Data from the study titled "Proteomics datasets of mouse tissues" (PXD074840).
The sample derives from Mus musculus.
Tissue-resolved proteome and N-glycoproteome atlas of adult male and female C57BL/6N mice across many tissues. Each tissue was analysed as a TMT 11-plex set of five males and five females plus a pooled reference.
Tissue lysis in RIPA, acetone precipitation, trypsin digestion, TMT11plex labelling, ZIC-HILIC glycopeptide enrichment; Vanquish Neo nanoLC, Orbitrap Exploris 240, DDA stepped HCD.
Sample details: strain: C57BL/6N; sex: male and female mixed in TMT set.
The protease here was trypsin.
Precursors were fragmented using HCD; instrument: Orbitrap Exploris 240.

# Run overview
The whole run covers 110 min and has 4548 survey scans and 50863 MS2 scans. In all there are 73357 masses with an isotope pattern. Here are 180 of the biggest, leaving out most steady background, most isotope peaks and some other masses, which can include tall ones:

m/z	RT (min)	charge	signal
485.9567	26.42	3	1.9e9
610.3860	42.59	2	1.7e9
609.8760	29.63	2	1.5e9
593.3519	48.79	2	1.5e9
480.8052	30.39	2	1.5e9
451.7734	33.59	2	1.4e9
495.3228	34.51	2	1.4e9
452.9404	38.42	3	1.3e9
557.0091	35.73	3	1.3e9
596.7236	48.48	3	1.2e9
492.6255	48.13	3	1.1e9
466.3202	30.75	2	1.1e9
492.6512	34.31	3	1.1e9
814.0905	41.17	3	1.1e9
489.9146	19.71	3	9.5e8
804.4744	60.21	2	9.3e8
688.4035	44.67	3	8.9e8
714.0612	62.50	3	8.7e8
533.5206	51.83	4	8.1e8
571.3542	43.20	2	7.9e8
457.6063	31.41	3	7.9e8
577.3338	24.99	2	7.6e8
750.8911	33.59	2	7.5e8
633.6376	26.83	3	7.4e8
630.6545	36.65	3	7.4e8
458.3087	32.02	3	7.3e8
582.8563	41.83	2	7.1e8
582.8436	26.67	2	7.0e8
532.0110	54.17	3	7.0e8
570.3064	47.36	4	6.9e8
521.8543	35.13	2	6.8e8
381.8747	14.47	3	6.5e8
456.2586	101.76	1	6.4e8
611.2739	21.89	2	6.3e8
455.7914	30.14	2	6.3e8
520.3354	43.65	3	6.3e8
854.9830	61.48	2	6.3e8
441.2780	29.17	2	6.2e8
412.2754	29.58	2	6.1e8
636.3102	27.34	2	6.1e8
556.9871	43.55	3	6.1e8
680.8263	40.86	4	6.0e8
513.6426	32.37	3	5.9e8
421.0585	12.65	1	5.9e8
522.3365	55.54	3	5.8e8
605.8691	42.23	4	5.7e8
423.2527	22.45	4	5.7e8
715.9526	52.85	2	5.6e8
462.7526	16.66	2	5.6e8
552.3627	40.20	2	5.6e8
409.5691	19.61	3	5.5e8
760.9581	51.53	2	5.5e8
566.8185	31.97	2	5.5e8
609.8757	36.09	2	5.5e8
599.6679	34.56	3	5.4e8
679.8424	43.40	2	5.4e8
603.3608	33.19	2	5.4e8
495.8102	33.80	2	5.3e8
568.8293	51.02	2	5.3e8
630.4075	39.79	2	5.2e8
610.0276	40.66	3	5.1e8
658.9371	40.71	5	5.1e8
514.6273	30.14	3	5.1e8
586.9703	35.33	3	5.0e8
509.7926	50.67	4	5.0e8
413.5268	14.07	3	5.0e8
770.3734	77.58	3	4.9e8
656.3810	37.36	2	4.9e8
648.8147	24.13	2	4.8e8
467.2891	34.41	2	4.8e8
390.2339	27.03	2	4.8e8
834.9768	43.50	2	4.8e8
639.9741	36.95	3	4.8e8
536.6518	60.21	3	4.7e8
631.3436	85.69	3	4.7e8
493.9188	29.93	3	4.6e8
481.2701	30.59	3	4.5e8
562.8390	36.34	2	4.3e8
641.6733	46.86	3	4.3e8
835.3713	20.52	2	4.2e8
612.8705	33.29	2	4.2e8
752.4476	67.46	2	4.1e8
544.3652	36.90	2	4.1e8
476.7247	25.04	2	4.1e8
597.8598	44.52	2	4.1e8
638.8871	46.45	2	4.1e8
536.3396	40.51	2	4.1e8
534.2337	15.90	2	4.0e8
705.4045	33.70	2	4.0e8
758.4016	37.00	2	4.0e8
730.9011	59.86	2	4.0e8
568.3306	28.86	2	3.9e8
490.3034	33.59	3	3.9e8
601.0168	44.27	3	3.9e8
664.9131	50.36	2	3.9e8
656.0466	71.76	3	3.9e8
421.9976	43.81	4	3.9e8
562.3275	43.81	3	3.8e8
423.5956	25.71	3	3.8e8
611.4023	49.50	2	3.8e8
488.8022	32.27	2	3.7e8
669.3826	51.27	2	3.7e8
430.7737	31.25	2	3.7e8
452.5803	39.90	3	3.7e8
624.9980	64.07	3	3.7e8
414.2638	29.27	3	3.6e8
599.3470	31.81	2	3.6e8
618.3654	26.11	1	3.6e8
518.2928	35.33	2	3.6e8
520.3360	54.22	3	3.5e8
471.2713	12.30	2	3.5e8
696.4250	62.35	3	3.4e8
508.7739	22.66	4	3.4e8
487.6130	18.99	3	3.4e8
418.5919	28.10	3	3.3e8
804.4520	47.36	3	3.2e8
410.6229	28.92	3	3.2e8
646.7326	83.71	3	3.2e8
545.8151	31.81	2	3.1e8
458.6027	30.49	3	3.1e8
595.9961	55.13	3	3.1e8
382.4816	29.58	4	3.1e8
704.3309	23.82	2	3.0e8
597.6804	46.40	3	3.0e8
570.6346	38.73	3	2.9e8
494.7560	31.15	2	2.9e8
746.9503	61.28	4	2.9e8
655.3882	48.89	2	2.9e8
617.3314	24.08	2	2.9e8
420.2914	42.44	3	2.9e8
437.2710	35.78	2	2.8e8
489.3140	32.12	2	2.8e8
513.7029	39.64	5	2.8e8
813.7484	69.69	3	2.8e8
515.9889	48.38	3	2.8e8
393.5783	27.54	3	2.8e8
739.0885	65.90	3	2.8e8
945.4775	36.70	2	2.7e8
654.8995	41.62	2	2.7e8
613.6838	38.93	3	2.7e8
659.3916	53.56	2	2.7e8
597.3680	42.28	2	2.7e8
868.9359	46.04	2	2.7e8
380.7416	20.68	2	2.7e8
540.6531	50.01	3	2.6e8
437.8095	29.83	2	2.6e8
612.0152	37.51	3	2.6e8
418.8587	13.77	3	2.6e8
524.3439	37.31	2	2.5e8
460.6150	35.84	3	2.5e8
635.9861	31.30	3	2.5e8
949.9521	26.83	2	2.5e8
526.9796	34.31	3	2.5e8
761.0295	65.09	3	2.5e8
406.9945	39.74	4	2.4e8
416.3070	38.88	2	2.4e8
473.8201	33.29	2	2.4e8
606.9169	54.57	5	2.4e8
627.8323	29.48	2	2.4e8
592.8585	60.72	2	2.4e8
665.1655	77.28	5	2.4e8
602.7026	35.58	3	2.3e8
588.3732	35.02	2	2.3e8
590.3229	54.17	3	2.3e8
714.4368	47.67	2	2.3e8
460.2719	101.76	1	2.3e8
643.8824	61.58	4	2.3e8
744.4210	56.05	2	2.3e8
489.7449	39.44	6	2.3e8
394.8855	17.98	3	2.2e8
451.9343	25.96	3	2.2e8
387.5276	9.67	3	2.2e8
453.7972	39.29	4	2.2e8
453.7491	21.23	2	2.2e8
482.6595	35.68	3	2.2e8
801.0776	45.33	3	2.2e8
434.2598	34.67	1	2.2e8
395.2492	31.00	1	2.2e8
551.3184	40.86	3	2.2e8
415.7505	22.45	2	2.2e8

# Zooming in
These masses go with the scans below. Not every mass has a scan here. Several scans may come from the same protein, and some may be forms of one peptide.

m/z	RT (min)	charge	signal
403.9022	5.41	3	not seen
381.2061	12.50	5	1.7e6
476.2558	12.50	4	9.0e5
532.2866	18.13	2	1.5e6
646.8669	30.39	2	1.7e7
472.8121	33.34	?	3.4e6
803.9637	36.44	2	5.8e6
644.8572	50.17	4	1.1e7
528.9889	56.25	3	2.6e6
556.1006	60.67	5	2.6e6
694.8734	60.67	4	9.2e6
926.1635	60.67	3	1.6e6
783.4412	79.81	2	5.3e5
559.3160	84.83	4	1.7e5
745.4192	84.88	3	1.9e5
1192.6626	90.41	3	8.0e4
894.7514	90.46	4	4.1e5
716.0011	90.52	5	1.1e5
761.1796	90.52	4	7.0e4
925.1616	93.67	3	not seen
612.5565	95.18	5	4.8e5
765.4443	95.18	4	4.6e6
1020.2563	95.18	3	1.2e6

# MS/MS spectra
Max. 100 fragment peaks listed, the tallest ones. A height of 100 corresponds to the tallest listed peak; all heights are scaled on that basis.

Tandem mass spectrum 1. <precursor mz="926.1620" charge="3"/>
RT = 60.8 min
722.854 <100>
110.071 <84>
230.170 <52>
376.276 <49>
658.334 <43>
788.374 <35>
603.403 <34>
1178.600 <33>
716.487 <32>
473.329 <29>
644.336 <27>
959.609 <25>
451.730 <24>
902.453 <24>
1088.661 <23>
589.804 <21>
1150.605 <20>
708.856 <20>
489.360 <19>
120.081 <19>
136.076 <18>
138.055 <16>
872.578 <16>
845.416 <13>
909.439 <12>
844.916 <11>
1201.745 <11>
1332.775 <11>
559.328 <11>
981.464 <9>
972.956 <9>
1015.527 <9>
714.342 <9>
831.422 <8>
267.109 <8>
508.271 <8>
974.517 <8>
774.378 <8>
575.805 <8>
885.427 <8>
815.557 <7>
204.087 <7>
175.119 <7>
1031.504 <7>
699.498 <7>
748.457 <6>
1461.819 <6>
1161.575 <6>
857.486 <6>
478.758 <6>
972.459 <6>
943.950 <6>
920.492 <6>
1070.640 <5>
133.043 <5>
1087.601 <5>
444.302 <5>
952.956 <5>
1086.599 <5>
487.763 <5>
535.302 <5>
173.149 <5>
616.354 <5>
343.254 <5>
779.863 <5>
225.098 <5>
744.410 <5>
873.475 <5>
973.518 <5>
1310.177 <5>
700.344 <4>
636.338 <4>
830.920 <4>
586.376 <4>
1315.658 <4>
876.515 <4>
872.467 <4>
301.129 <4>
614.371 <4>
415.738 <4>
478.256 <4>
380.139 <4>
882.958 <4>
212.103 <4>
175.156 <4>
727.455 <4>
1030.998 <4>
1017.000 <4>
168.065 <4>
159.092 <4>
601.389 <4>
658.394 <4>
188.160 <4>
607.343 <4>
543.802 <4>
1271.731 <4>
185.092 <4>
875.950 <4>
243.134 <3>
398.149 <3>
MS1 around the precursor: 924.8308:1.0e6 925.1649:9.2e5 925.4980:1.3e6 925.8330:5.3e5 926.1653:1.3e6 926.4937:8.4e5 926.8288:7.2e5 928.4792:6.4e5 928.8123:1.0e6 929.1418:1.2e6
Leading candidate: [+229.1629]-TREGNDLYHEMIESGVINLK[+229.1629]
Conf.: 99%
Source protein: ATP synthase F(1) complex catalytic subunit beta, mitochondrial (Atp5f1b, P56480)
Peak identities:
| m/z | ion |
|---|---|
| 110.071 | immonium H |
| 136.076 | immonium Y |
| 230.170 | intact tag |
| 243.134 | int. IE |
| 267.109 | int. HE |
| 301.129 | int. YH |
| 376.276 | y1 |
| 380.139 | int. HEM-H2O |
| 398.149 | int. HEM |
| 451.730 | b6²⁺ |
| 489.360 | y2 |
| 508.271 | b7²⁺ |
| 586.376 | y3-NH3 |
| 589.804 | b8²⁺ |
| 603.403 | y3 |
| 658.334 | b9²⁺ |
| 714.342 | b10-NH3²⁺ |
| 716.487 | y4 |
| 722.854 | b10²⁺ |
| 779.863 | b11-NH3²⁺ |
| 788.374 | b11²⁺ |
| 815.557 | y5 |
| 844.916 | b12²⁺ |
| 845.416 | b12²⁺ iso1 |
| 872.467 | y13-H2O²⁺ |
| 872.578 | y6 |
| 885.427 | b6-NH3 |
| 902.453 | b6 |
| 909.439 | b13²⁺ |
| 920.492 | precursor-NH3³⁺ |
| 943.950 | b14-H2O²⁺ |
| 952.956 | b14²⁺ |
| 959.609 | y7 |
| 972.459 | b15-H2O²⁺ |
| 972.956 | b15-NH3²⁺ |
| 981.464 | b15²⁺ |
| 1030.998 | b16²⁺ |
| 1031.504 | b16²⁺ iso1 |
| 1070.640 | y8-H2O |
| 1088.661 | y8 |
| 1150.605 | a8 |
| 1161.575 | b8-NH3 |
| 1178.600 | b8 |
| 1201.745 | y9 |
| 1315.658 | b9 |
| 1332.775 | y10 |
| 1461.819 | y11 |

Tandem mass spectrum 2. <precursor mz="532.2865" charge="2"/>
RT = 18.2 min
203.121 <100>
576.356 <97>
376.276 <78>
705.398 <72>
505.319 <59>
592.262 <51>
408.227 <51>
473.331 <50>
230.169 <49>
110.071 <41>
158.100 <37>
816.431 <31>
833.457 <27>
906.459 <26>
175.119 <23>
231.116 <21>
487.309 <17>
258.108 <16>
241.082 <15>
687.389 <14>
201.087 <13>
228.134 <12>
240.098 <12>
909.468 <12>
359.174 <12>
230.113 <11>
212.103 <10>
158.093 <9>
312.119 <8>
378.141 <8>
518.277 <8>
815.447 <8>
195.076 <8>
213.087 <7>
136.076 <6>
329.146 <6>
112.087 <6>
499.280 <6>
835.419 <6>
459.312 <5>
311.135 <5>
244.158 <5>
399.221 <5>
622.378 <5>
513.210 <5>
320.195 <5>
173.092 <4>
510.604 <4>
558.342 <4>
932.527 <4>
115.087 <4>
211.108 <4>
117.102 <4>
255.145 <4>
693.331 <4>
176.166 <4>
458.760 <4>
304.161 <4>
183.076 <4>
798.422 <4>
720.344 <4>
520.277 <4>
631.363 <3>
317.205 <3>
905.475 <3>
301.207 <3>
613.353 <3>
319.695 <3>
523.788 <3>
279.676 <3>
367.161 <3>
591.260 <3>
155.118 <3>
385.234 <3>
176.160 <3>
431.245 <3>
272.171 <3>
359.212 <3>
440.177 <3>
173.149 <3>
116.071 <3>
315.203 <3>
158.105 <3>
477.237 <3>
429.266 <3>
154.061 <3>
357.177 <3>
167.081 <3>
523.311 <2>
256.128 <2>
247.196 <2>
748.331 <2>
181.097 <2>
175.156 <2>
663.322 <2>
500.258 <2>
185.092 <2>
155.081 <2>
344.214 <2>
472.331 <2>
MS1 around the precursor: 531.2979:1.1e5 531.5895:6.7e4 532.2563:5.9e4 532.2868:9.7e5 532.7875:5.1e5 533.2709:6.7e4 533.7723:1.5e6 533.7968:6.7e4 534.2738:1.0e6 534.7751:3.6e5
Leading candidate: MVQEAEK[+229.1629]
Conf.: 99%
Source protein: Heat shock cognate 71 kDa protein (Hspa8, P63017)
Peak identities:
| m/z | ion |
|---|---|
| 173.092 | int. EA-CO |
| 183.076 | int. EA-H2O |
| 201.087 | int. EA |
| 203.121 | a2 |
| 228.134 | int. VQ |
| 230.113 | int. QE-CO |
| 230.169 | intact tag |
| 231.116 | b2 |
| 240.098 | int. QE-H2O |
| 258.108 | int. QE |
| 311.135 | int. QEA-H2O |
| 329.146 | int. QEA |
| 357.177 | int. VQE |
| 359.174 | b3 |
| 376.276 | y1 |
| 408.227 | y5-H2O²⁺ |
| 487.309 | y2-H2O |
| 505.319 | y2 |
| 558.342 | y3-H2O |
| 576.356 | y3 |
| 687.389 | y4-H2O |
| 705.398 | y4 |
| 815.447 | y5-H2O |
| 816.431 | y5-NH3 |
| 833.457 | y5 |
| 932.527 | y6 |

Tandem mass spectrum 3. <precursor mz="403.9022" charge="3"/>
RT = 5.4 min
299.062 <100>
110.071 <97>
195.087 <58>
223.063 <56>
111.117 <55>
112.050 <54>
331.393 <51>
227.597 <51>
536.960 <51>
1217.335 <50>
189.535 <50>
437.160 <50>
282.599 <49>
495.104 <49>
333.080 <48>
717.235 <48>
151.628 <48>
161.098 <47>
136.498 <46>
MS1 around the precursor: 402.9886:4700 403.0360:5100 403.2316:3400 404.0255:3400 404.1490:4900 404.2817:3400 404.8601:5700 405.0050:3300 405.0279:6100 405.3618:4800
Leading candidate: [+229.1629]-MAK[+229.1629]DSLS
Conf.: 60%
Source protein: Protein tyrosine phosphatase domain-containing protein 1 (Ptpdc1, Q6NZK8), if the peptide is right
Peak identities: no ion series assigned

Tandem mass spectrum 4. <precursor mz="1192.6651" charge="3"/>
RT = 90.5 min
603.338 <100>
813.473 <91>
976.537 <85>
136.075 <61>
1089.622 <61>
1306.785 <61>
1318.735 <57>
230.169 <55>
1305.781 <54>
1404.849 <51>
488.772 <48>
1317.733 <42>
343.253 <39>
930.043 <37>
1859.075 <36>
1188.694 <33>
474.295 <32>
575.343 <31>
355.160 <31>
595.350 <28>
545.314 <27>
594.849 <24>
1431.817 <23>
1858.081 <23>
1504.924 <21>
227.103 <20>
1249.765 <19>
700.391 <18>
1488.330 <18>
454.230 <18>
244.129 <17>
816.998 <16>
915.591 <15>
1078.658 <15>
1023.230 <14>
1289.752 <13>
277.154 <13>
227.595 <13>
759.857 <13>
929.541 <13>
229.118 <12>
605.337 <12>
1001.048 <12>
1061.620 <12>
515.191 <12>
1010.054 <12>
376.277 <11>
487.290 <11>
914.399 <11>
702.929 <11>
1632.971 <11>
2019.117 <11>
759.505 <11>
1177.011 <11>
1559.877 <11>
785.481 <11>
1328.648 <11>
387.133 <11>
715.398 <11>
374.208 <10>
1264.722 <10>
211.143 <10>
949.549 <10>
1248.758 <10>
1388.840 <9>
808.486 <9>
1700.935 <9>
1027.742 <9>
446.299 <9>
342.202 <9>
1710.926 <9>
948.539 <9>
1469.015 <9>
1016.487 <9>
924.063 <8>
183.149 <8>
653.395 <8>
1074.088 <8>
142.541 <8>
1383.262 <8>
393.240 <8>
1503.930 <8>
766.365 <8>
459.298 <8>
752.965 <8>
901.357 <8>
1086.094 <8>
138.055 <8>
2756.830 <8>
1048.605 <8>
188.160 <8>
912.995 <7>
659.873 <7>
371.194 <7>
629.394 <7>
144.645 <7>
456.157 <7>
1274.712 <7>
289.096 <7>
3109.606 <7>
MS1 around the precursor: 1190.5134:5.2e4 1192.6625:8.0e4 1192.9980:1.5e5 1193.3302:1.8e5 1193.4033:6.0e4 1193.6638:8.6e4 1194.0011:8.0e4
Leading candidate: [+229.1629]-LMEPIYLVEIQC[+57.0215]PEQVVGGIYGVLNRK[+229.1629]
Conf.: 99%
Source protein: Elongation factor 2 (Eef2, P58252)
Peak identities:
| m/z | ion |
|---|---|
| 136.075 | immonium Y |
| 183.149 | int. PI-CO |
| 211.143 | int. PI |
| 227.103 | int. EP |
| 229.118 | int. VE |
| 230.169 | intact tag |
| 277.154 | int. IY |
| 289.096 | int. QC[+57.0215] |
| 342.202 | int. LVE |
| 343.253 | b1 |
| 355.160 | int. PEQ |
| 371.194 | int. EIQ |
| 374.208 | int. PIY |
| 376.277 | y1 |
| 387.133 | int. C[+57.0215]PE |
| 446.299 | a2 |
| 454.230 | int. PEQV |
| 474.295 | b2 |
| 487.290 | int. PIYL |
| 515.191 | int. QC[+57.0215]PE |
| 575.343 | a3 |
| 603.338 | b3 |
| 629.394 | y3-NH3 |
| 653.395 | y10²⁺ |
| 700.391 | b4 |
| 702.929 | y11²⁺ |
| 715.398 | int. PIYLVE |
| 759.505 | y4 |
| 785.481 | a5 |
| 813.473 | b5 |
| 915.591 | y6 |
| 929.541 | y15²⁺ |
| 948.539 | a6 |
| 949.549 | a6 iso1 |
| 976.537 | b6 |
| 1001.048 | y16-NH3²⁺ |
| 1061.620 | a7 |
| 1078.658 | y7 |
| 1089.622 | b7 |
| 1188.694 | b8 |
| 1248.758 | y9 |
| 1305.781 | y10 |
| 1306.785 | y10 iso1 |
| 1317.733 | b9 |
| 1318.735 | b9 iso1 |
| 1404.849 | y11 |
| 1503.930 | y12 |
| 1858.081 | y15 |
| 1859.075 | y15 iso1 |

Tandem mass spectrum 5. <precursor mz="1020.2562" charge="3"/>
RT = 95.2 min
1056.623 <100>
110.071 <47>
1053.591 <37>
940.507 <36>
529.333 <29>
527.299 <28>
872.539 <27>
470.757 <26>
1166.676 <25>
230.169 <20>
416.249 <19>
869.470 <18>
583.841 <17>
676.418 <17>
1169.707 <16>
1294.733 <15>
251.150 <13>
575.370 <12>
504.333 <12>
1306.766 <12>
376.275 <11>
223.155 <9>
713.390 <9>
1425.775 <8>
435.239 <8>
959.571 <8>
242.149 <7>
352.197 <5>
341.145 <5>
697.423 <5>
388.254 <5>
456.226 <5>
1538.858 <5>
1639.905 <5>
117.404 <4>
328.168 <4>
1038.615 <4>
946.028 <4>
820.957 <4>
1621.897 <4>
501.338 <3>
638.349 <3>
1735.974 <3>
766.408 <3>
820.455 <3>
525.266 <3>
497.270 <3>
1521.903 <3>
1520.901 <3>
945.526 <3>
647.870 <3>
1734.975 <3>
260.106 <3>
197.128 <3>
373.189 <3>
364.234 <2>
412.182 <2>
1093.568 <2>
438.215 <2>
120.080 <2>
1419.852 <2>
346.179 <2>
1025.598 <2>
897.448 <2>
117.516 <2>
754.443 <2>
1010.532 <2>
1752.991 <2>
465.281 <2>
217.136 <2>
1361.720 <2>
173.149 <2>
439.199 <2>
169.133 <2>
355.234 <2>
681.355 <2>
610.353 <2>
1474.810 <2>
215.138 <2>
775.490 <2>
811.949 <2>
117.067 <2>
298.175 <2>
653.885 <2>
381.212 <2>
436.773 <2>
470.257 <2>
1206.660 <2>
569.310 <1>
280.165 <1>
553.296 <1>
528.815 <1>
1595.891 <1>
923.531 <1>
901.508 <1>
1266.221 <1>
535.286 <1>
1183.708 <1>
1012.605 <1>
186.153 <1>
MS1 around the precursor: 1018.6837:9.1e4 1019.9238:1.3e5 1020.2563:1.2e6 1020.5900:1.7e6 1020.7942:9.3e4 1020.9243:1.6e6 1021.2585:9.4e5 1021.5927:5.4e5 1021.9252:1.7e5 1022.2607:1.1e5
Leading candidate: [+229.1629]-WLPAGDALLQMITIHLPSPVTAQK[+229.1629]
Conf.: 99%
Source protein: Elongation factor 2 (Eef2, P58252)
Peak identities:
| m/z | ion |
|---|---|
| 110.071 | immonium H |
| 169.133 | int. PV-CO |
| 197.128 | int. PV |
| 215.138 | int. IT |
| 223.155 | int. IH-CO |
| 230.169 | intact tag |
| 242.149 | int. LQ |
| 251.150 | int. IH |
| 260.106 | int. QM |
| 280.165 | int. LPS-H2O |
| 298.175 | int. LPS |
| 328.168 | int. MIT-H2O |
| 341.145 | int. PAGD |
| 346.179 | int. MIT |
| 352.197 | int. TIH |
| 355.234 | int. LLQ |
| 364.234 | int. IHL |
| 373.189 | int. LQM |
| 376.275 | y1 |
| 381.212 | int. PSPV |
| 412.182 | int. PAGDA |
| 416.249 | b1 |
| 436.773 | y6²⁺ |
| 465.281 | int. ITIH |
| 497.270 | int. PVTAQ |
| 501.338 | a2 |
| 504.333 | y2 |
| 525.266 | int. PAGDAL |
| 528.815 | y8²⁺ |
| 529.333 | b2 |
| 553.296 | int. PSPVTA |
| 575.370 | y3 |
| 653.885 | y10²⁺ |
| 676.418 | y4 |
| 697.423 | b4 |
| 754.443 | b5 |
| 775.490 | y5 |
| 869.470 | b6 |
| 872.539 | y6 |
| 940.507 | b7 |
| 945.526 | b15²⁺ |
| 946.028 | b15²⁺ iso1 |
| 959.571 | y7 |
| 1025.598 | a8 |
| 1038.615 | y8-H2O |
| 1053.591 | b8 |
| 1056.623 | y8 |
| 1166.676 | b9 |
| 1169.707 | y9 |
| 1294.733 | b10 |
| 1306.766 | y10 |
| 1419.852 | y11 |
| 1425.775 | b11 |
| 1520.901 | y12 |
| 1521.903 | y12 iso1 |
| 1538.858 | b12 |
| 1621.897 | b13-H2O |
| 1639.905 | b13 |
| 1734.975 | b14-H2O |
| 1735.974 | b14-NH3 |
| 1752.991 | b14 |

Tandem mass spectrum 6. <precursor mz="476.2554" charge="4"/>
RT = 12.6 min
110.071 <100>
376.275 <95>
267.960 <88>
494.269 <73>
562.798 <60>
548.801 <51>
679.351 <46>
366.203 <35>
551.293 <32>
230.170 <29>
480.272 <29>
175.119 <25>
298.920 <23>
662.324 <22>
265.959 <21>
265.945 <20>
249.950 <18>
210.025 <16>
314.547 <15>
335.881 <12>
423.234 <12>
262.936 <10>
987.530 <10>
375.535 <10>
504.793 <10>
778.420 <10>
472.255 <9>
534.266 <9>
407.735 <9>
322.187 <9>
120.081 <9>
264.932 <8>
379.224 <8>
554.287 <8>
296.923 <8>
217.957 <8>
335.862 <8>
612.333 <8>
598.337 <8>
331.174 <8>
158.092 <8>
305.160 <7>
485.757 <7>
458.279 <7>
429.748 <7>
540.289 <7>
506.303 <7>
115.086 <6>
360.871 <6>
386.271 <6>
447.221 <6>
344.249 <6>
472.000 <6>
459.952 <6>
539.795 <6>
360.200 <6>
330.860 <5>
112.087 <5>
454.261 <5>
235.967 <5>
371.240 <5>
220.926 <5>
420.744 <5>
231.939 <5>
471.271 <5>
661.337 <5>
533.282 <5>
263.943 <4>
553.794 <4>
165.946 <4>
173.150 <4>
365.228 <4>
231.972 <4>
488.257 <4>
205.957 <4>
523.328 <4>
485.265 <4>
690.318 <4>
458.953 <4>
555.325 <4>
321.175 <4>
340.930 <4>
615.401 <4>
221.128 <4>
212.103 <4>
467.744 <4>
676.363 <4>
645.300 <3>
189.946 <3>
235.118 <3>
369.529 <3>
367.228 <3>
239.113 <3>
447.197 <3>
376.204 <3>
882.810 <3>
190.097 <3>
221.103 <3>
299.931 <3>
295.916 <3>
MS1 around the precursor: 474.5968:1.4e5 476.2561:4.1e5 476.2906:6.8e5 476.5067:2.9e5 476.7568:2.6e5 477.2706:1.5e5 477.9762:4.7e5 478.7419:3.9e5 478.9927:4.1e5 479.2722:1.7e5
Leading candidate: [+229.1629]-RHPHTEHVQQTFR
Conf.: 99%
Source protein: Heat shock protein beta-7 (Hspb7, P35385)
Peak identities:
| m/z | ion |
|---|---|
| 110.071 | immonium H |
| 112.087 | immonium R-NH3 |
| 120.081 | immonium F |
| 158.092 | y1-NH3 |
| 175.119 | y1 |
| 221.103 | int. HT-H2O |
| 230.170 | intact tag |
| 235.118 | int. HP |
| 239.113 | int. HT |
| 305.160 | y2-NH3 |
| 322.187 | y2 |
| 331.174 | y5-H2O²⁺ |
| 375.535 | b7³⁺ |
| 379.224 | b4²⁺ |
| 386.271 | b1 |
| 420.744 | b5-H2O²⁺ |
| 423.234 | y3 |
| 429.748 | b5²⁺ |
| 472.000 | precursor-NH3⁴⁺ |
| 472.255 | precursor-NH3⁴⁺ iso1 |
| 485.265 | b6-H2O²⁺ |
| 485.757 | b6-NH3²⁺ |
| 494.269 | b6²⁺ |
| 506.303 | b2-NH3 |
| 523.328 | b2 |
| 533.282 | y4-H2O |
| 534.266 | y4-NH3 |
| 551.293 | y4 |
| 553.794 | b7-H2O²⁺ |
| 554.287 | b7-NH3²⁺ |
| 562.798 | b7²⁺ |
| 612.333 | b8²⁺ |
| 661.337 | y5-H2O |
| 662.324 | y5-NH3 |
| 676.363 | b9²⁺ |
| 679.351 | y5 |
| 778.420 | y6 |
| 987.530 | b6 |

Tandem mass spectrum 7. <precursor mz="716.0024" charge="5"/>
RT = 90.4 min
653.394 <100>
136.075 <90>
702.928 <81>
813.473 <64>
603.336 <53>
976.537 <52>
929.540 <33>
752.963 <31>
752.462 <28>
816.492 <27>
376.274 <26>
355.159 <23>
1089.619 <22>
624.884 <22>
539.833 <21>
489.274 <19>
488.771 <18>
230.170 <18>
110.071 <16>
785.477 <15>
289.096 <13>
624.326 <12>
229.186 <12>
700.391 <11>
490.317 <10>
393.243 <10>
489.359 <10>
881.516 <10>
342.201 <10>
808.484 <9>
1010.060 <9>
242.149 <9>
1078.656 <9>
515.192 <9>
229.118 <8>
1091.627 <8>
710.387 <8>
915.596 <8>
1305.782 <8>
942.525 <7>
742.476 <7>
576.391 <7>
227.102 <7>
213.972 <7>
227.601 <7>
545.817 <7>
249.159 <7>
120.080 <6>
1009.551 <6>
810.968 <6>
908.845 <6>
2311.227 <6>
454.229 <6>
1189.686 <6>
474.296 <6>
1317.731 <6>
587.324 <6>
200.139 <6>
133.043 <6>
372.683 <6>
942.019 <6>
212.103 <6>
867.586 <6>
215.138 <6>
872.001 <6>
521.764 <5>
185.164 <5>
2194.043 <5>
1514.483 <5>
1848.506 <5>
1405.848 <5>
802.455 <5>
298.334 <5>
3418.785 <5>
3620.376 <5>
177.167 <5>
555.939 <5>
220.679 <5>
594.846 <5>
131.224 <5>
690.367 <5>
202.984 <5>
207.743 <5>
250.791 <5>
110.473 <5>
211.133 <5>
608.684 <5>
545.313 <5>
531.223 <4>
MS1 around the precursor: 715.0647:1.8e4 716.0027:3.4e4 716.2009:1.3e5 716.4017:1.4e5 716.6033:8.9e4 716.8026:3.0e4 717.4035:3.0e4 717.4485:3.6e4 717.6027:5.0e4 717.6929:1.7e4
The same neutral mass as scan 4, at another charge and at about the same time. Shared peaks include that scan's b9, y1, y6, y7, y10, y10²⁺, y11²⁺ and y15²⁺.
Leading candidate: [+229.1629]-LMEPIYLVEIQC[+57.0215]PEQVVGGIYGVLNRK[+229.1629]
Conf.: 99%
Source protein: Elongation factor 2 (Eef2, P58252)
Peak identities:
| m/z | ion |
|---|---|
| 133.043 | immonium C(cam) |
| 136.075 | immonium Y |
| 227.102 | int. EP |
| 229.118 | int. VE |
| 230.170 | intact tag |
| 242.149 | int. IQ |
| 289.096 | int. QC[+57.0215] |
| 342.201 | int. LVE |
| 355.159 | int. PEQ |
| 376.274 | y1 |
| 454.229 | int. PEQV |
| 474.296 | b2 |
| 515.192 | int. QC[+57.0215]PE |
| 531.223 | int. EIQC[+57.0215] |
| 539.833 | y7²⁺ |
| 603.336 | b3 |
| 624.884 | y9²⁺ |
| 653.394 | y10²⁺ |
| 700.391 | b4 |
| 702.928 | y11²⁺ |
| 742.476 | y4-NH3 |
| 752.462 | y12²⁺ |
| 752.963 | y12²⁺ iso1 |
| 785.477 | a5 |
| 813.473 | b5 |
| 816.492 | y13²⁺ |
| 872.001 | y14-H2O²⁺ |
| 915.596 | y6 |
| 929.540 | y15²⁺ |
| 976.537 | b6 |
| 1009.551 | y16²⁺ |
| 1010.060 | y16²⁺ iso1 |
| 1078.656 | y7 |
| 1089.619 | b7 |
| 1305.782 | y10 |
| 1317.731 | b9 |

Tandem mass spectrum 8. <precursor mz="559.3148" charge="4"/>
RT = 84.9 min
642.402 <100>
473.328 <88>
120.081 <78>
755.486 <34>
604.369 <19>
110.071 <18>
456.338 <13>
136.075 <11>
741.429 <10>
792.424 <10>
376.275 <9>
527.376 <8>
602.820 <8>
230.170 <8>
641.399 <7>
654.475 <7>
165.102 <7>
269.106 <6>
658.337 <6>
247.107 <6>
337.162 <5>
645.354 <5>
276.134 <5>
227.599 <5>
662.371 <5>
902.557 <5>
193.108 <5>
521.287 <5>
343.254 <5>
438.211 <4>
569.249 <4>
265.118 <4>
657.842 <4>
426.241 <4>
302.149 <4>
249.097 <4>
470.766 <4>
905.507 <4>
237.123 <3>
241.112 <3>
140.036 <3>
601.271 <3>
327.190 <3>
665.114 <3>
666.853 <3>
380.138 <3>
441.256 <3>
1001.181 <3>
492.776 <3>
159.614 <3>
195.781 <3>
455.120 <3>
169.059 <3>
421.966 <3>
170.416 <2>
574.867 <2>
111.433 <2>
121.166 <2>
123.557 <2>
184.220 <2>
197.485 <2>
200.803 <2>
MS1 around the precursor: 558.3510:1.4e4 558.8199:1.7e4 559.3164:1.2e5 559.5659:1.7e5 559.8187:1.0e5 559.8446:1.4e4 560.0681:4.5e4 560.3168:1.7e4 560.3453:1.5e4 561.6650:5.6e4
Leading candidate: [+229.1629]-IIADIFQYTAQHMPK[+229.1629]
Conf.: 99%
Source protein: Methylmalonyl-CoA mutase, mitochondrial (Mmut, P16332)
Peak identities:
| m/z | ion |
|---|---|
| 110.071 | immonium H |
| 120.081 | immonium F |
| 136.075 | immonium Y |
| 230.170 | intact tag |
| 237.123 | int. YT-CO |
| 241.112 | int. HM-CO |
| 247.107 | int. YT-H2O |
| 265.118 | int. YT |
| 269.106 | int. HM |
| 276.134 | int. FQ |
| 337.162 | int. AQH |
| 343.254 | b1 |
| 376.275 | y1 |
| 438.211 | int. TAQH |
| 456.338 | b2 |
| 470.766 | y6²⁺ |
| 473.328 | y2 |
| 521.287 | y7²⁺ |
| 527.376 | b3 |
| 602.820 | y8²⁺ |
| 604.369 | y3 |
| 642.402 | b4 |
| 657.842 | y9-H2O²⁺ |
| 658.337 | y9-NH3²⁺ |
| 666.853 | y9²⁺ |
| 741.429 | y4 |
| 755.486 | b5 |
| 902.557 | b6 |

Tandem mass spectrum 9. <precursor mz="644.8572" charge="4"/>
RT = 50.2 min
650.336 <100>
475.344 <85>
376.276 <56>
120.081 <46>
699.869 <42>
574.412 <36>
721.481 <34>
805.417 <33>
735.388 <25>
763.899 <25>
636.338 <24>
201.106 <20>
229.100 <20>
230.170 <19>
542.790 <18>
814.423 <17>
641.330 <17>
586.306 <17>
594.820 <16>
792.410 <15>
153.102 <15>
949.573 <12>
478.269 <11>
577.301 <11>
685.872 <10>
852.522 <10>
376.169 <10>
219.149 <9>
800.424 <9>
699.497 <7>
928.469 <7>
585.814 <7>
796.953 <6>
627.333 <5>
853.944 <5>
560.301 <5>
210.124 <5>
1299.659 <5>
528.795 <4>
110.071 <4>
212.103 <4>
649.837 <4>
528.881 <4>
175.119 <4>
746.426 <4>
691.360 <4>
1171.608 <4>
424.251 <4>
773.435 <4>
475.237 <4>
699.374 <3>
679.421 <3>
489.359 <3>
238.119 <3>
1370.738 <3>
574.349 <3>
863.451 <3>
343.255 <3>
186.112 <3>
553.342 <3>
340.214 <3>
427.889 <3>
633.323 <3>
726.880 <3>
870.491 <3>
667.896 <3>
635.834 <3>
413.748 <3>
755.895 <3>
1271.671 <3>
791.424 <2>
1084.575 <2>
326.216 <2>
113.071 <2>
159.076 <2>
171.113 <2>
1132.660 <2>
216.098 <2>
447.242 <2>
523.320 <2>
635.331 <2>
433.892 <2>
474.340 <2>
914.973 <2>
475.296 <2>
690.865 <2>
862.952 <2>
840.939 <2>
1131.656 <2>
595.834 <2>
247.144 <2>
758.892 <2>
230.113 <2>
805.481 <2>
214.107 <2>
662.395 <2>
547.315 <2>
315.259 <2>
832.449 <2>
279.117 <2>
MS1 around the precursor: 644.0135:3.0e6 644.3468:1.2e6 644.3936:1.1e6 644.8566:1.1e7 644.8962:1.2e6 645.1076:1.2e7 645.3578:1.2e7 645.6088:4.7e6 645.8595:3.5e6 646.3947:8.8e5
Leading candidate: [+229.1629]-RGHVFEESQVAGTPMFVVK[+229.1629]
Conf.: 99%
Source protein: Elongation factor 2 (Eef2, P58252)
Peak identities:
| m/z | ion |
|---|---|
| 110.071 | immonium H |
| 120.081 | immonium F |
| 159.076 | int. GT |
| 171.113 | int. VA |
| 201.106 | int. PM-CO |
| 212.103 | int. AGT-H2O |
| 216.098 | int. SQ |
| 219.149 | int. VF-CO |
| 229.100 | int. PM |
| 230.113 | int. AGT |
| 230.170 | intact tag |
| 247.144 | int. VF |
| 279.117 | int. MF |
| 340.214 | b4²⁺ |
| 376.169 | int. PMF |
| 376.276 | y1 |
| 413.748 | b5²⁺ |
| 433.892 | b9³⁺ |
| 475.237 | int. PMFV |
| 475.344 | y2 |
| 478.269 | b6²⁺ |
| 542.790 | b7²⁺ |
| 574.412 | y3 |
| 577.301 | b8-H2O²⁺ |
| 586.306 | b8²⁺ |
| 641.330 | b9-H2O²⁺ |
| 650.336 | b9²⁺ |
| 662.395 | b4-NH3 |
| 679.421 | b4 |
| 690.865 | b10-H2O²⁺ |
| 691.360 | b10-NH3²⁺ |
| 699.869 | b10²⁺ |
| 721.481 | y4 |
| 726.880 | b11-NH3²⁺ |
| 735.388 | b11²⁺ |
| 763.899 | b12²⁺ |
| 805.417 | b13-H2O²⁺ |
| 814.423 | b13²⁺ |
| 852.522 | y5 |
| 853.944 | b14-H2O²⁺ |
| 862.952 | b14²⁺ |
| 863.451 | b14²⁺ iso1 |
| 928.469 | b15²⁺ |
| 949.573 | y6 |
| 1084.575 | b7 |
| 1171.608 | b8 |
| 1271.671 | a9 |
| 1299.659 | b9 |

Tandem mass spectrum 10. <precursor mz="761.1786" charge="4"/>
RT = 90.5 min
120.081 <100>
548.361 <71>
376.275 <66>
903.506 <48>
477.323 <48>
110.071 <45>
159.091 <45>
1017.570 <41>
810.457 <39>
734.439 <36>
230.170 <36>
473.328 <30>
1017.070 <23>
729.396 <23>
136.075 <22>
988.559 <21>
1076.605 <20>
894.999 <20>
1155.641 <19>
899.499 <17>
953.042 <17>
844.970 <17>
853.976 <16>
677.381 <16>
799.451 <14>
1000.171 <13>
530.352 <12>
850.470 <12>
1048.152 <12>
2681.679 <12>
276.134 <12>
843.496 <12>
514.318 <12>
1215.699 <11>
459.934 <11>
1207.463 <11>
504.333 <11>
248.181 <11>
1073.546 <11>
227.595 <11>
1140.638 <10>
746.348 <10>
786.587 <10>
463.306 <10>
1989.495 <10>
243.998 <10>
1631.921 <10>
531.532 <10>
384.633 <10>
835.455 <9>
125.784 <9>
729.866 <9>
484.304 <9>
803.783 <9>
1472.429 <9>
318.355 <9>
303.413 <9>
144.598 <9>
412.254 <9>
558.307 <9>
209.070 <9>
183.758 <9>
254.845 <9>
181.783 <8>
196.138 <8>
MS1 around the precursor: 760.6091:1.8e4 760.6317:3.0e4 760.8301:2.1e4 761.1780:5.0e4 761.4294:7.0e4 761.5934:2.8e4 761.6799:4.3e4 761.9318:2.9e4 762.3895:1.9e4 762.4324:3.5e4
Leading candidate: [+229.1629]-GVQYLN[+0.9840]EIK[+229.1629]DSVVAGFQWATK[+229.1629]
Conf.: 95%
Source protein: Elongation factor 2 (Eef2, P58252)
Peak identities:
| m/z | ion |
|---|---|
| 120.081 | immonium F |
| 136.075 | immonium Y |
| 159.091 | immonium W |
| 230.170 | intact tag |
| 276.134 | int. FQ |
| 376.275 | y1 |
| 477.323 | y2 |
| 514.318 | b3 |
| 530.352 | y3-H2O |
| 548.361 | y3 |
| 677.381 | b4 |
| 734.439 | y4 |
| 810.457 | b10²⁺ |
| 844.970 | b11-H2O²⁺ |
| 853.976 | b11²⁺ |
| 894.999 | b12-NH3²⁺ |
| 903.506 | b12²⁺ |
| 953.042 | b13²⁺ |
| 988.559 | b14²⁺ |
| 1017.070 | b15²⁺ |
| 1017.570 | b15²⁺ iso1 |

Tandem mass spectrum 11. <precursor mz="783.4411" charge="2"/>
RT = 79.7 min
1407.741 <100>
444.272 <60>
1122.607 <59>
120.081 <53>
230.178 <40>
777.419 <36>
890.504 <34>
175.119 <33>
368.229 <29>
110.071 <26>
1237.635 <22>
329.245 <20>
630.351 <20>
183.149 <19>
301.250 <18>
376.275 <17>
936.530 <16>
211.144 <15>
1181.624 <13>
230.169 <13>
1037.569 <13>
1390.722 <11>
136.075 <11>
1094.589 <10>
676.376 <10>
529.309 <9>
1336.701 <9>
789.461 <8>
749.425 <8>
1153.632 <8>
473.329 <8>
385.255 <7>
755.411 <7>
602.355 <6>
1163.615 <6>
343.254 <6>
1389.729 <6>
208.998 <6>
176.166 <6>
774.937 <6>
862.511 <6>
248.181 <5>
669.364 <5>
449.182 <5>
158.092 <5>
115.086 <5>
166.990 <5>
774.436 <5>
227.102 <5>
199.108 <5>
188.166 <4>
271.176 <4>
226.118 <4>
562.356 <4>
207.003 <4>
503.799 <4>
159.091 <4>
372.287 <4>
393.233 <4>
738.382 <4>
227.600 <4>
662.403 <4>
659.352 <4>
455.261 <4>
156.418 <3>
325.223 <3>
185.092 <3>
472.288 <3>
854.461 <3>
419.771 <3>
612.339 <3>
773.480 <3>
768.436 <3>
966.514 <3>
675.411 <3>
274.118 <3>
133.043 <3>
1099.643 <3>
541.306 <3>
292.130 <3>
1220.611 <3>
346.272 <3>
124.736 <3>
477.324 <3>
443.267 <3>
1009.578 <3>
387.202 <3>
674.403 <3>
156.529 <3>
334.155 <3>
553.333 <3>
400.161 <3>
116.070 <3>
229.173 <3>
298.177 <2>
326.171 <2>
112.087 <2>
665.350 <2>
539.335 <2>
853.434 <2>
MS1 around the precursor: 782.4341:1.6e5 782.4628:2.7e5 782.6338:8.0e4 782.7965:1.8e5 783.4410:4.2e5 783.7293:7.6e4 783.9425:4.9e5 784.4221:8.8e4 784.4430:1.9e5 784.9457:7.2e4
Leading candidate: [+229.1629]-VDWFLFGSPIR
Conf.: 99%
Source protein: Gastrokine-2 (Gkn2, Q9CQS6)
Peak identities:
| m/z | ion |
|---|---|
| 112.087 | immonium R-NH3 |
| 120.081 | immonium F |
| 158.092 | y1-NH3 |
| 159.091 | immonium W |
| 175.119 | y1 |
| 183.149 | int. PI-CO |
| 185.092 | int. SP |
| 211.144 | int. PI |
| 230.169 | intact tag |
| 271.176 | y2-NH3 |
| 274.118 | int. FGS-H2O |
| 292.130 | int. FGS |
| 298.177 | int. SPI |
| 334.155 | int. WF |
| 368.229 | y3-NH3 |
| 385.255 | y3 |
| 444.272 | b2 |
| 449.182 | int. DWF |
| 455.261 | y4-NH3 |
| 472.288 | y4 |
| 529.309 | y5 |
| 602.355 | a3 |
| 612.339 | b3-H2O |
| 630.351 | b3 |
| 659.352 | y6-NH3 |
| 676.376 | y6 |
| 774.436 | precursor-H2O²⁺ |
| 774.937 | precursor-H2O²⁺ iso1 |
| 777.419 | b4 |
| 789.461 | y7 |
| 890.504 | b5 |
| 936.530 | y8 |
| 1009.578 | a6 |
| 1037.569 | b6 |
| 1094.589 | b7 |
| 1122.607 | y9 |
| 1153.632 | a8 |
| 1163.615 | b8-H2O |
| 1181.624 | b8 |
| 1220.611 | y10-NH3 |
| 1237.635 | y10 |

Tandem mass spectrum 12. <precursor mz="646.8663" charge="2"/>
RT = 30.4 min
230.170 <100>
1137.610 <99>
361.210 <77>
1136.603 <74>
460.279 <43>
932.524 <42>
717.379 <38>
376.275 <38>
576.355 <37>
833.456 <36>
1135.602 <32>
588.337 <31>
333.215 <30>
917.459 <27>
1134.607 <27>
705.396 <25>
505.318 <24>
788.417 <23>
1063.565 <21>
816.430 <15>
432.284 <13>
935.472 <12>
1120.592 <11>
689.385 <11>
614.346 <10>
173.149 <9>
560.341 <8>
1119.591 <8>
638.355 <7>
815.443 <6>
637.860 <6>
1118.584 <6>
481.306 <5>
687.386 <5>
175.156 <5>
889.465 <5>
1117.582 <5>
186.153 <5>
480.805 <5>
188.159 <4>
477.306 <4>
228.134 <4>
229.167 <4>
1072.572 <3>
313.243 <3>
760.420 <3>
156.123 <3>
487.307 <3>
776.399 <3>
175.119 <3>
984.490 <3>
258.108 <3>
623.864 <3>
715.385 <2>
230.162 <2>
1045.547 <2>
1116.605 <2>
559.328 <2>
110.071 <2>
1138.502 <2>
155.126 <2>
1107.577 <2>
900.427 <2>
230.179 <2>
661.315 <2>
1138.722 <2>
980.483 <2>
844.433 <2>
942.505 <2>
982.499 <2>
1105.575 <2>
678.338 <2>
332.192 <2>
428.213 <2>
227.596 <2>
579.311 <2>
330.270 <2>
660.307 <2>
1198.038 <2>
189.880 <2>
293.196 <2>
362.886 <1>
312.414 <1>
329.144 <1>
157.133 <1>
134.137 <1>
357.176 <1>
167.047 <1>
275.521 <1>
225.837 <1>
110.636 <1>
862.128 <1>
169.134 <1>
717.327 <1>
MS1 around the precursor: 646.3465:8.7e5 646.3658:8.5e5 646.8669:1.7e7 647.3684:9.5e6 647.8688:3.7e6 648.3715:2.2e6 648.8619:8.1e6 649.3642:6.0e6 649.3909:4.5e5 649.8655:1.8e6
Relative to scan 2, this peptide measures about 229.16 Da heavier. Recurring here: scan 2's y1, y2, y3, y4, y5 and y6. Shifted by that mass: that scan's b2 to 460.279, b3 to 588.337.
Leading candidate: [+229.1629]-MVQEAEK[+229.1629]
Conf.: 99%
Source protein: Heat shock cognate 71 kDa protein (Hspa8, P63017)
Peak identities:
| m/z | ion |
|---|---|
| 228.134 | int. VQ |
| 230.170 | intact tag |
| 258.108 | int. QE |
| 329.144 | int. QEA |
| 333.215 | a1 |
| 357.176 | int. VQE |
| 361.210 | b1 |
| 376.275 | y1 |
| 428.213 | int. VQEA |
| 432.284 | a2 |
| 460.279 | b2 |
| 487.307 | y2-H2O |
| 505.318 | y2 |
| 559.328 | y3-NH3 |
| 560.341 | a3 |
| 576.355 | y3 |
| 588.337 | b3 |
| 637.860 | precursor-H2O²⁺ |
| 638.355 | precursor-NH3²⁺ |
| 687.386 | y4-H2O |
| 689.385 | a4 |
| 705.396 | y4 |
| 717.379 | b4 |
| 760.420 | a5 |
| 788.417 | b5 |
| 815.443 | y5-H2O |
| 816.430 | y5-NH3 |
| 833.456 | y5 |
| 889.465 | a6 |
| 900.427 | b6-NH3 |
| 917.459 | b6 |
| 932.524 | y6 |

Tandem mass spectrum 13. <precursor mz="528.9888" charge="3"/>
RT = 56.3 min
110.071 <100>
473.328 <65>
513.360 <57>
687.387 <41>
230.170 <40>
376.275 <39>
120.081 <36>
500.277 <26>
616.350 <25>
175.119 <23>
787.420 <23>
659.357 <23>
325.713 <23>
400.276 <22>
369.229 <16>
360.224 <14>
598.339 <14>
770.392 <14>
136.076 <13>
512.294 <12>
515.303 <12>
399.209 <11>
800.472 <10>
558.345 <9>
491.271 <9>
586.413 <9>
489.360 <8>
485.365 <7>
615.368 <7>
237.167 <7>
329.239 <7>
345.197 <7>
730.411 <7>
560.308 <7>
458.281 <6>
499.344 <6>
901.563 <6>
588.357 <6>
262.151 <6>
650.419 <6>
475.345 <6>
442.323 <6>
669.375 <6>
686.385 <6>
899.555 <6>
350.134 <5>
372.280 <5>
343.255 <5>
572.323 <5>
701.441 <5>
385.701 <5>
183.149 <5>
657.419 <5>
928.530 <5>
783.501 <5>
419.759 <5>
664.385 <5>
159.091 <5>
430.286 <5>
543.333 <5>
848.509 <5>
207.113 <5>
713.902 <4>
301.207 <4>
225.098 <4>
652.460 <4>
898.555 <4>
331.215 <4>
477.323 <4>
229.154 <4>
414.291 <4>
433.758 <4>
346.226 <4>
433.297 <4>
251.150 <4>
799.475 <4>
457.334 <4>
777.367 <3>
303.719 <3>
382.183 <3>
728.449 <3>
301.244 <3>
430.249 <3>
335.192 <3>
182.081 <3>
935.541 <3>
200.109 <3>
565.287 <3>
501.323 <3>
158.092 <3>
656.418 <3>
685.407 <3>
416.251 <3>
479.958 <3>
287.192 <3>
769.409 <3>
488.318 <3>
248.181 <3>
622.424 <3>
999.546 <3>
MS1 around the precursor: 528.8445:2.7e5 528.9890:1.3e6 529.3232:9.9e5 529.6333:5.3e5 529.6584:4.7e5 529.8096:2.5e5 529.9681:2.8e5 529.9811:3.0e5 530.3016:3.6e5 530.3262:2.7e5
Leading candidate: [+229.1629]-GLLHSFDLPK[+229.1629]
Conf.: 99%
Source protein: Eukaryotic translation initiation factor 2A (Eif2a, Q8BJW6)
Peak identities:
| m/z | ion |
|---|---|
| 110.071 | immonium H |
| 120.081 | immonium F |
| 225.098 | int. HS |
| 230.170 | intact tag |
| 237.167 | y2²⁺ |
| 251.150 | int. LH |
| 287.192 | b1 |
| 325.713 | b4²⁺ |
| 350.134 | int. SFD |
| 360.224 | b5-H2O²⁺ |
| 369.229 | b5²⁺ |
| 372.280 | a2 |
| 376.275 | y1 |
| 400.276 | b2 |
| 433.758 | b6-H2O²⁺ |
| 473.328 | y2 |
| 485.365 | a3 |
| 491.271 | b7-H2O²⁺ |
| 500.277 | b7²⁺ |
| 513.360 | b3 |
| 586.413 | y3 |
| 622.424 | a4 |
| 650.419 | b4 |
| 701.441 | y4 |
| 848.509 | y5 |
| 935.541 | y6 |
| 999.546 | b7 |

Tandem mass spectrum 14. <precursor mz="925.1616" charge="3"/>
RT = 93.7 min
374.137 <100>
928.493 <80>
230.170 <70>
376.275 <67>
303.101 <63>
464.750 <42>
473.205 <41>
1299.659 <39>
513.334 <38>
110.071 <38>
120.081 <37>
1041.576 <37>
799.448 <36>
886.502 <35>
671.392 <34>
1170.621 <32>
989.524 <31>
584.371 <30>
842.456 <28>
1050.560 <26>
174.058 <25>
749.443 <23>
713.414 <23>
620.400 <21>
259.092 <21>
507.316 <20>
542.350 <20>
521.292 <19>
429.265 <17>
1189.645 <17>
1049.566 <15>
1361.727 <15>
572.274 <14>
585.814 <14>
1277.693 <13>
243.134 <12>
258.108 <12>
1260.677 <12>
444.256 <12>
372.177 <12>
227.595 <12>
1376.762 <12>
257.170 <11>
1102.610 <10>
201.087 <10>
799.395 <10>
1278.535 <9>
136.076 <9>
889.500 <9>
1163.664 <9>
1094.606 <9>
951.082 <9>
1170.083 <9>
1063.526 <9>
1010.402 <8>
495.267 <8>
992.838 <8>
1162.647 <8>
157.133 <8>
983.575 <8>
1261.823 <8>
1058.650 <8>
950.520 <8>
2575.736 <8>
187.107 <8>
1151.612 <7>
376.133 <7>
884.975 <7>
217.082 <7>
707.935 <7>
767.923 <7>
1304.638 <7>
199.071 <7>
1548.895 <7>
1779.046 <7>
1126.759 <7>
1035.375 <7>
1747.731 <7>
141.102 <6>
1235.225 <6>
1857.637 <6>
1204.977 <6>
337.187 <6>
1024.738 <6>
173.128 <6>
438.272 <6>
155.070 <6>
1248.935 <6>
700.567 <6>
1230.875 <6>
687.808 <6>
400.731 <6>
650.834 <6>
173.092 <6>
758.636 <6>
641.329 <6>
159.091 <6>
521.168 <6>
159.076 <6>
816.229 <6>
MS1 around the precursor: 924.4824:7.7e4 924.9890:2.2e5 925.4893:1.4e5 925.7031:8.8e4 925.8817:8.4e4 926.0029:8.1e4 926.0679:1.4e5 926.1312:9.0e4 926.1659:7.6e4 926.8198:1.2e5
Leading candidate: [+229.1629]-AQLEQELEELTASLFEEAHK[+229.1629]
Conf.: 99%
Source protein: Guanine nucleotide exchange factor for Rab-3A (Rab3il1, Q8VDV3)
Peak identities:
| m/z | ion |
|---|---|
| 110.071 | immonium H |
| 120.081 | immonium F |
| 230.170 | intact tag |
| 257.170 | y2²⁺ |
| 372.177 | int. ELE |
| 376.275 | y1 |
| 429.265 | b2 |
| 495.267 | y6²⁺ |
| 513.334 | y2 |
| 542.350 | b3 |
| 584.371 | y3 |
| 671.392 | b4 |
| 713.414 | y4 |
| 799.448 | b5 |
| 842.456 | y5 |
| 928.493 | b6 |
| 989.524 | y6 |
| 1041.576 | b7 |
| 1102.610 | y7 |
| 1170.621 | b8 |
| 1189.645 | y8 |
| 1260.677 | y9 |
| 1299.659 | b9 |
| 1361.727 | y10 |

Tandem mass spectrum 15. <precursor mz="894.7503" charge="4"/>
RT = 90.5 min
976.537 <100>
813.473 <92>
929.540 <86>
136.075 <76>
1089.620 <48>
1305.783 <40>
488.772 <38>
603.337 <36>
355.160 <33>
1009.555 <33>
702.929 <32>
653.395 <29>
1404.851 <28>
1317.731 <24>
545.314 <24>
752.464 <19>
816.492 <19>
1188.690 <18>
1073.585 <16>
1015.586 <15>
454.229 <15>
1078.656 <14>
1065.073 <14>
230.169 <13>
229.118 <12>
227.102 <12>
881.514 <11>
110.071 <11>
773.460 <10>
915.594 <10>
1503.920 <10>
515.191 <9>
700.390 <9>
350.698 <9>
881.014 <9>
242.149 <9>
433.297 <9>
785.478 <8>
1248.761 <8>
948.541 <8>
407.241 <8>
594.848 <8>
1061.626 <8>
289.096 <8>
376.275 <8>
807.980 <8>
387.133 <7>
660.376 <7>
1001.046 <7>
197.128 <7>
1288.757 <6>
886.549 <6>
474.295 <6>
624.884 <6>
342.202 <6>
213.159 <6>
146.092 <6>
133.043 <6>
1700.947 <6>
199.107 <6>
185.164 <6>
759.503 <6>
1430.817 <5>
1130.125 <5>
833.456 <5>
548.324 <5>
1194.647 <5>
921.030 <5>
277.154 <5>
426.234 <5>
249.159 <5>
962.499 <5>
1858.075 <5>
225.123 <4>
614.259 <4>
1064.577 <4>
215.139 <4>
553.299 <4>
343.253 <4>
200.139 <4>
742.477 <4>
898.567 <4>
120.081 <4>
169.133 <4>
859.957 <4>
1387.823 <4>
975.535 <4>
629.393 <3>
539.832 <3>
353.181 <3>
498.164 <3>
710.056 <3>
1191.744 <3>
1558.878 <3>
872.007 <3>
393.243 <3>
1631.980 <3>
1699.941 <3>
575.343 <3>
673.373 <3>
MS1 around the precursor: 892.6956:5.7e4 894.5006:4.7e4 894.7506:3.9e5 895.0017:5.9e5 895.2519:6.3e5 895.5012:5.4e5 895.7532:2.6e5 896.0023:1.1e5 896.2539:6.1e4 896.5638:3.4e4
Same neutral mass as scan 4, at another charge and at about the same time. Shared peaks include scan 4's y9, y10, y10²⁺, y11, y11²⁺, y12, y15 and y15²⁺.
Leading candidate: [+229.1629]-LMEPIYLVEIQC[+57.0215]PEQVVGGIYGVLNRK[+229.1629]
Conf.: 99%
Source protein: Elongation factor 2 (Eef2, P58252)
Peak identities:
| m/z | ion |
|---|---|
| 133.043 | immonium C(cam) |
| 136.075 | immonium Y |
| 185.164 | int. LV-CO |
| 199.107 | int. EP-CO |
| 213.159 | int. LV |
| 227.102 | int. EP |
| 229.118 | int. VE |
| 230.169 | intact tag |
| 242.149 | int. IQ |
| 249.159 | int. IY-CO |
| 277.154 | int. IY |
| 289.096 | int. QC[+57.0215] |
| 342.202 | int. LVE |
| 343.253 | b1 |
| 355.160 | int. PEQ |
| 376.275 | y1 |
| 387.133 | int. C[+57.0215]PE |
| 454.229 | int. PEQV |
| 474.295 | b2 |
| 515.191 | int. QC[+57.0215]PE |
| 539.832 | y7²⁺ |
| 553.299 | int. PEQVV |
| 575.343 | a3 |
| 603.337 | b3 |
| 624.884 | y9²⁺ |
| 629.393 | y3-NH3 |
| 653.395 | y10²⁺ |
| 673.373 | y16³⁺ |
| 700.390 | b4 |
| 702.929 | y11²⁺ |
| 742.477 | y4-NH3 |
| 752.464 | y12²⁺ |
| 759.503 | y4 |
| 785.478 | a5 |
| 807.980 | y13-NH3²⁺ |
| 813.473 | b5 |
| 816.492 | y13²⁺ |
| 872.007 | y14-H2O²⁺ |
| 881.014 | y14²⁺ |
| 881.514 | y14²⁺ iso1 |
| 898.567 | y6-NH3 |
| 915.594 | y6 |
| 921.030 | y15-NH3²⁺ |
| 929.540 | y15²⁺ |
| 948.541 | a6 |
| 976.537 | b6 |
| 1001.046 | y16-NH3²⁺ |
| 1009.555 | y16²⁺ |
| 1061.626 | y7-NH3 |
| 1064.577 | y17-H2O²⁺ |
| 1065.073 | y17-NH3²⁺ |
| 1073.585 | y17²⁺ |
| 1078.656 | y7 |
| 1089.620 | b7 |
| 1130.125 | y18²⁺ |
| 1188.690 | b8 |
| 1191.744 | y8 |
| 1194.647 | y19²⁺ |
| 1248.761 | y9 |
| 1288.757 | y10-NH3 |
| 1305.783 | y10 |
| 1317.731 | b9 |
| 1387.823 | y11-NH3 |
| 1404.851 | y11 |
| 1430.817 | b10 |
| 1503.920 | y12 |
| 1558.878 | b11 |
| 1631.980 | y13 |
| 1858.075 | y15 |
Apparently also in the isolation window: [+229.1629]-TIESILEPVAQQISHLVIM[+15.9949]HEEGEVDGK[+229.1629] [z=4] - y2 433.297, y3 548.324, b4 660.376, b5 773.460, y6 833.456, b6 886.549, y7 962.499, b7 1015.586

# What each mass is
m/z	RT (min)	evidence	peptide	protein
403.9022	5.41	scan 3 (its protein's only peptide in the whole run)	[+229.1629]-MAK[+229.1629]DSLS (uncertain)	Ptpdc1, if the peptide is right (rests on one peptide)
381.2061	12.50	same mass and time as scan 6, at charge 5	[+229.1629]-RHPHTEHVQQTFR	Hspb7
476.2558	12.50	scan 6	[+229.1629]-RHPHTEHVQQTFR	Hspb7
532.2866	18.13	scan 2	MVQEAEK[+229.1629]	Hspa8
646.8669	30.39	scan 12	[+229.1629]-MVQEAEK[+229.1629]	Hspa8
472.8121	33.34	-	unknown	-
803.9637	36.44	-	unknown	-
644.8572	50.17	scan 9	[+229.1629]-RGHVFEESQVAGTPMFVVK[+229.1629]	Eef2
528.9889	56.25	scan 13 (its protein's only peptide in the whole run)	[+229.1629]-GLLHSFDLPK[+229.1629]	Eif2a (rests on one peptide)
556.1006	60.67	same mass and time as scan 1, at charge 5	[+229.1629]-TREGNDLYHEMIESGVINLK[+229.1629]	Atp5f1b
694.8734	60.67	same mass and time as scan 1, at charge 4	[+229.1629]-TREGNDLYHEMIESGVINLK[+229.1629]	Atp5f1b
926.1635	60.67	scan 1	[+229.1629]-TREGNDLYHEMIESGVINLK[+229.1629]	Atp5f1b
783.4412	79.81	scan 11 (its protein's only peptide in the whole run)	[+229.1629]-VDWFLFGSPIR	Gkn2 (rests on one peptide)
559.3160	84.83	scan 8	[+229.1629]-IIADIFQYTAQHMPK[+229.1629]	Mmut
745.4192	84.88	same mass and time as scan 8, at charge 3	[+229.1629]-IIADIFQYTAQHMPK[+229.1629]	Mmut
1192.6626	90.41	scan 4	[+229.1629]-LMEPIYLVEIQC[+57.0215]PEQVVGGIYGVLNRK[+229.1629]	Eef2
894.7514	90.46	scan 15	[+229.1629]-LMEPIYLVEIQC[+57.0215]PEQVVGGIYGVLNRK[+229.1629]	Eef2
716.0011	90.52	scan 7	[+229.1629]-LMEPIYLVEIQC[+57.0215]PEQVVGGIYGVLNRK[+229.1629]	Eef2
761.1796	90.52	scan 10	[+229.1629]-GVQYLN[+0.9840]EIK[+229.1629]DSVVAGFQWATK[+229.1629]	Eef2
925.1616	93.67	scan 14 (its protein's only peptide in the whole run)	[+229.1629]-AQLEQELEELTASLFEEAHK[+229.1629]	Rab3il1 (rests on one peptide)
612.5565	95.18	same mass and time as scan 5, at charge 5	[+229.1629]-WLPAGDALLQMITIHLPSPVTAQK[+229.1629]	Eef2
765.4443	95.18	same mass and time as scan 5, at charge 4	[+229.1629]-WLPAGDALLQMITIHLPSPVTAQK[+229.1629]	Eef2
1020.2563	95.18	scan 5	[+229.1629]-WLPAGDALLQMITIHLPSPVTAQK[+229.1629]	Eef2

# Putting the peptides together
- Scans 4, 5, 7, 9, 10 and 15: 4 peptides of Elongation factor 2 (Eef2, P58252). These scans cover residues 343-366, 668-688 and 740-785 of its 858 residues.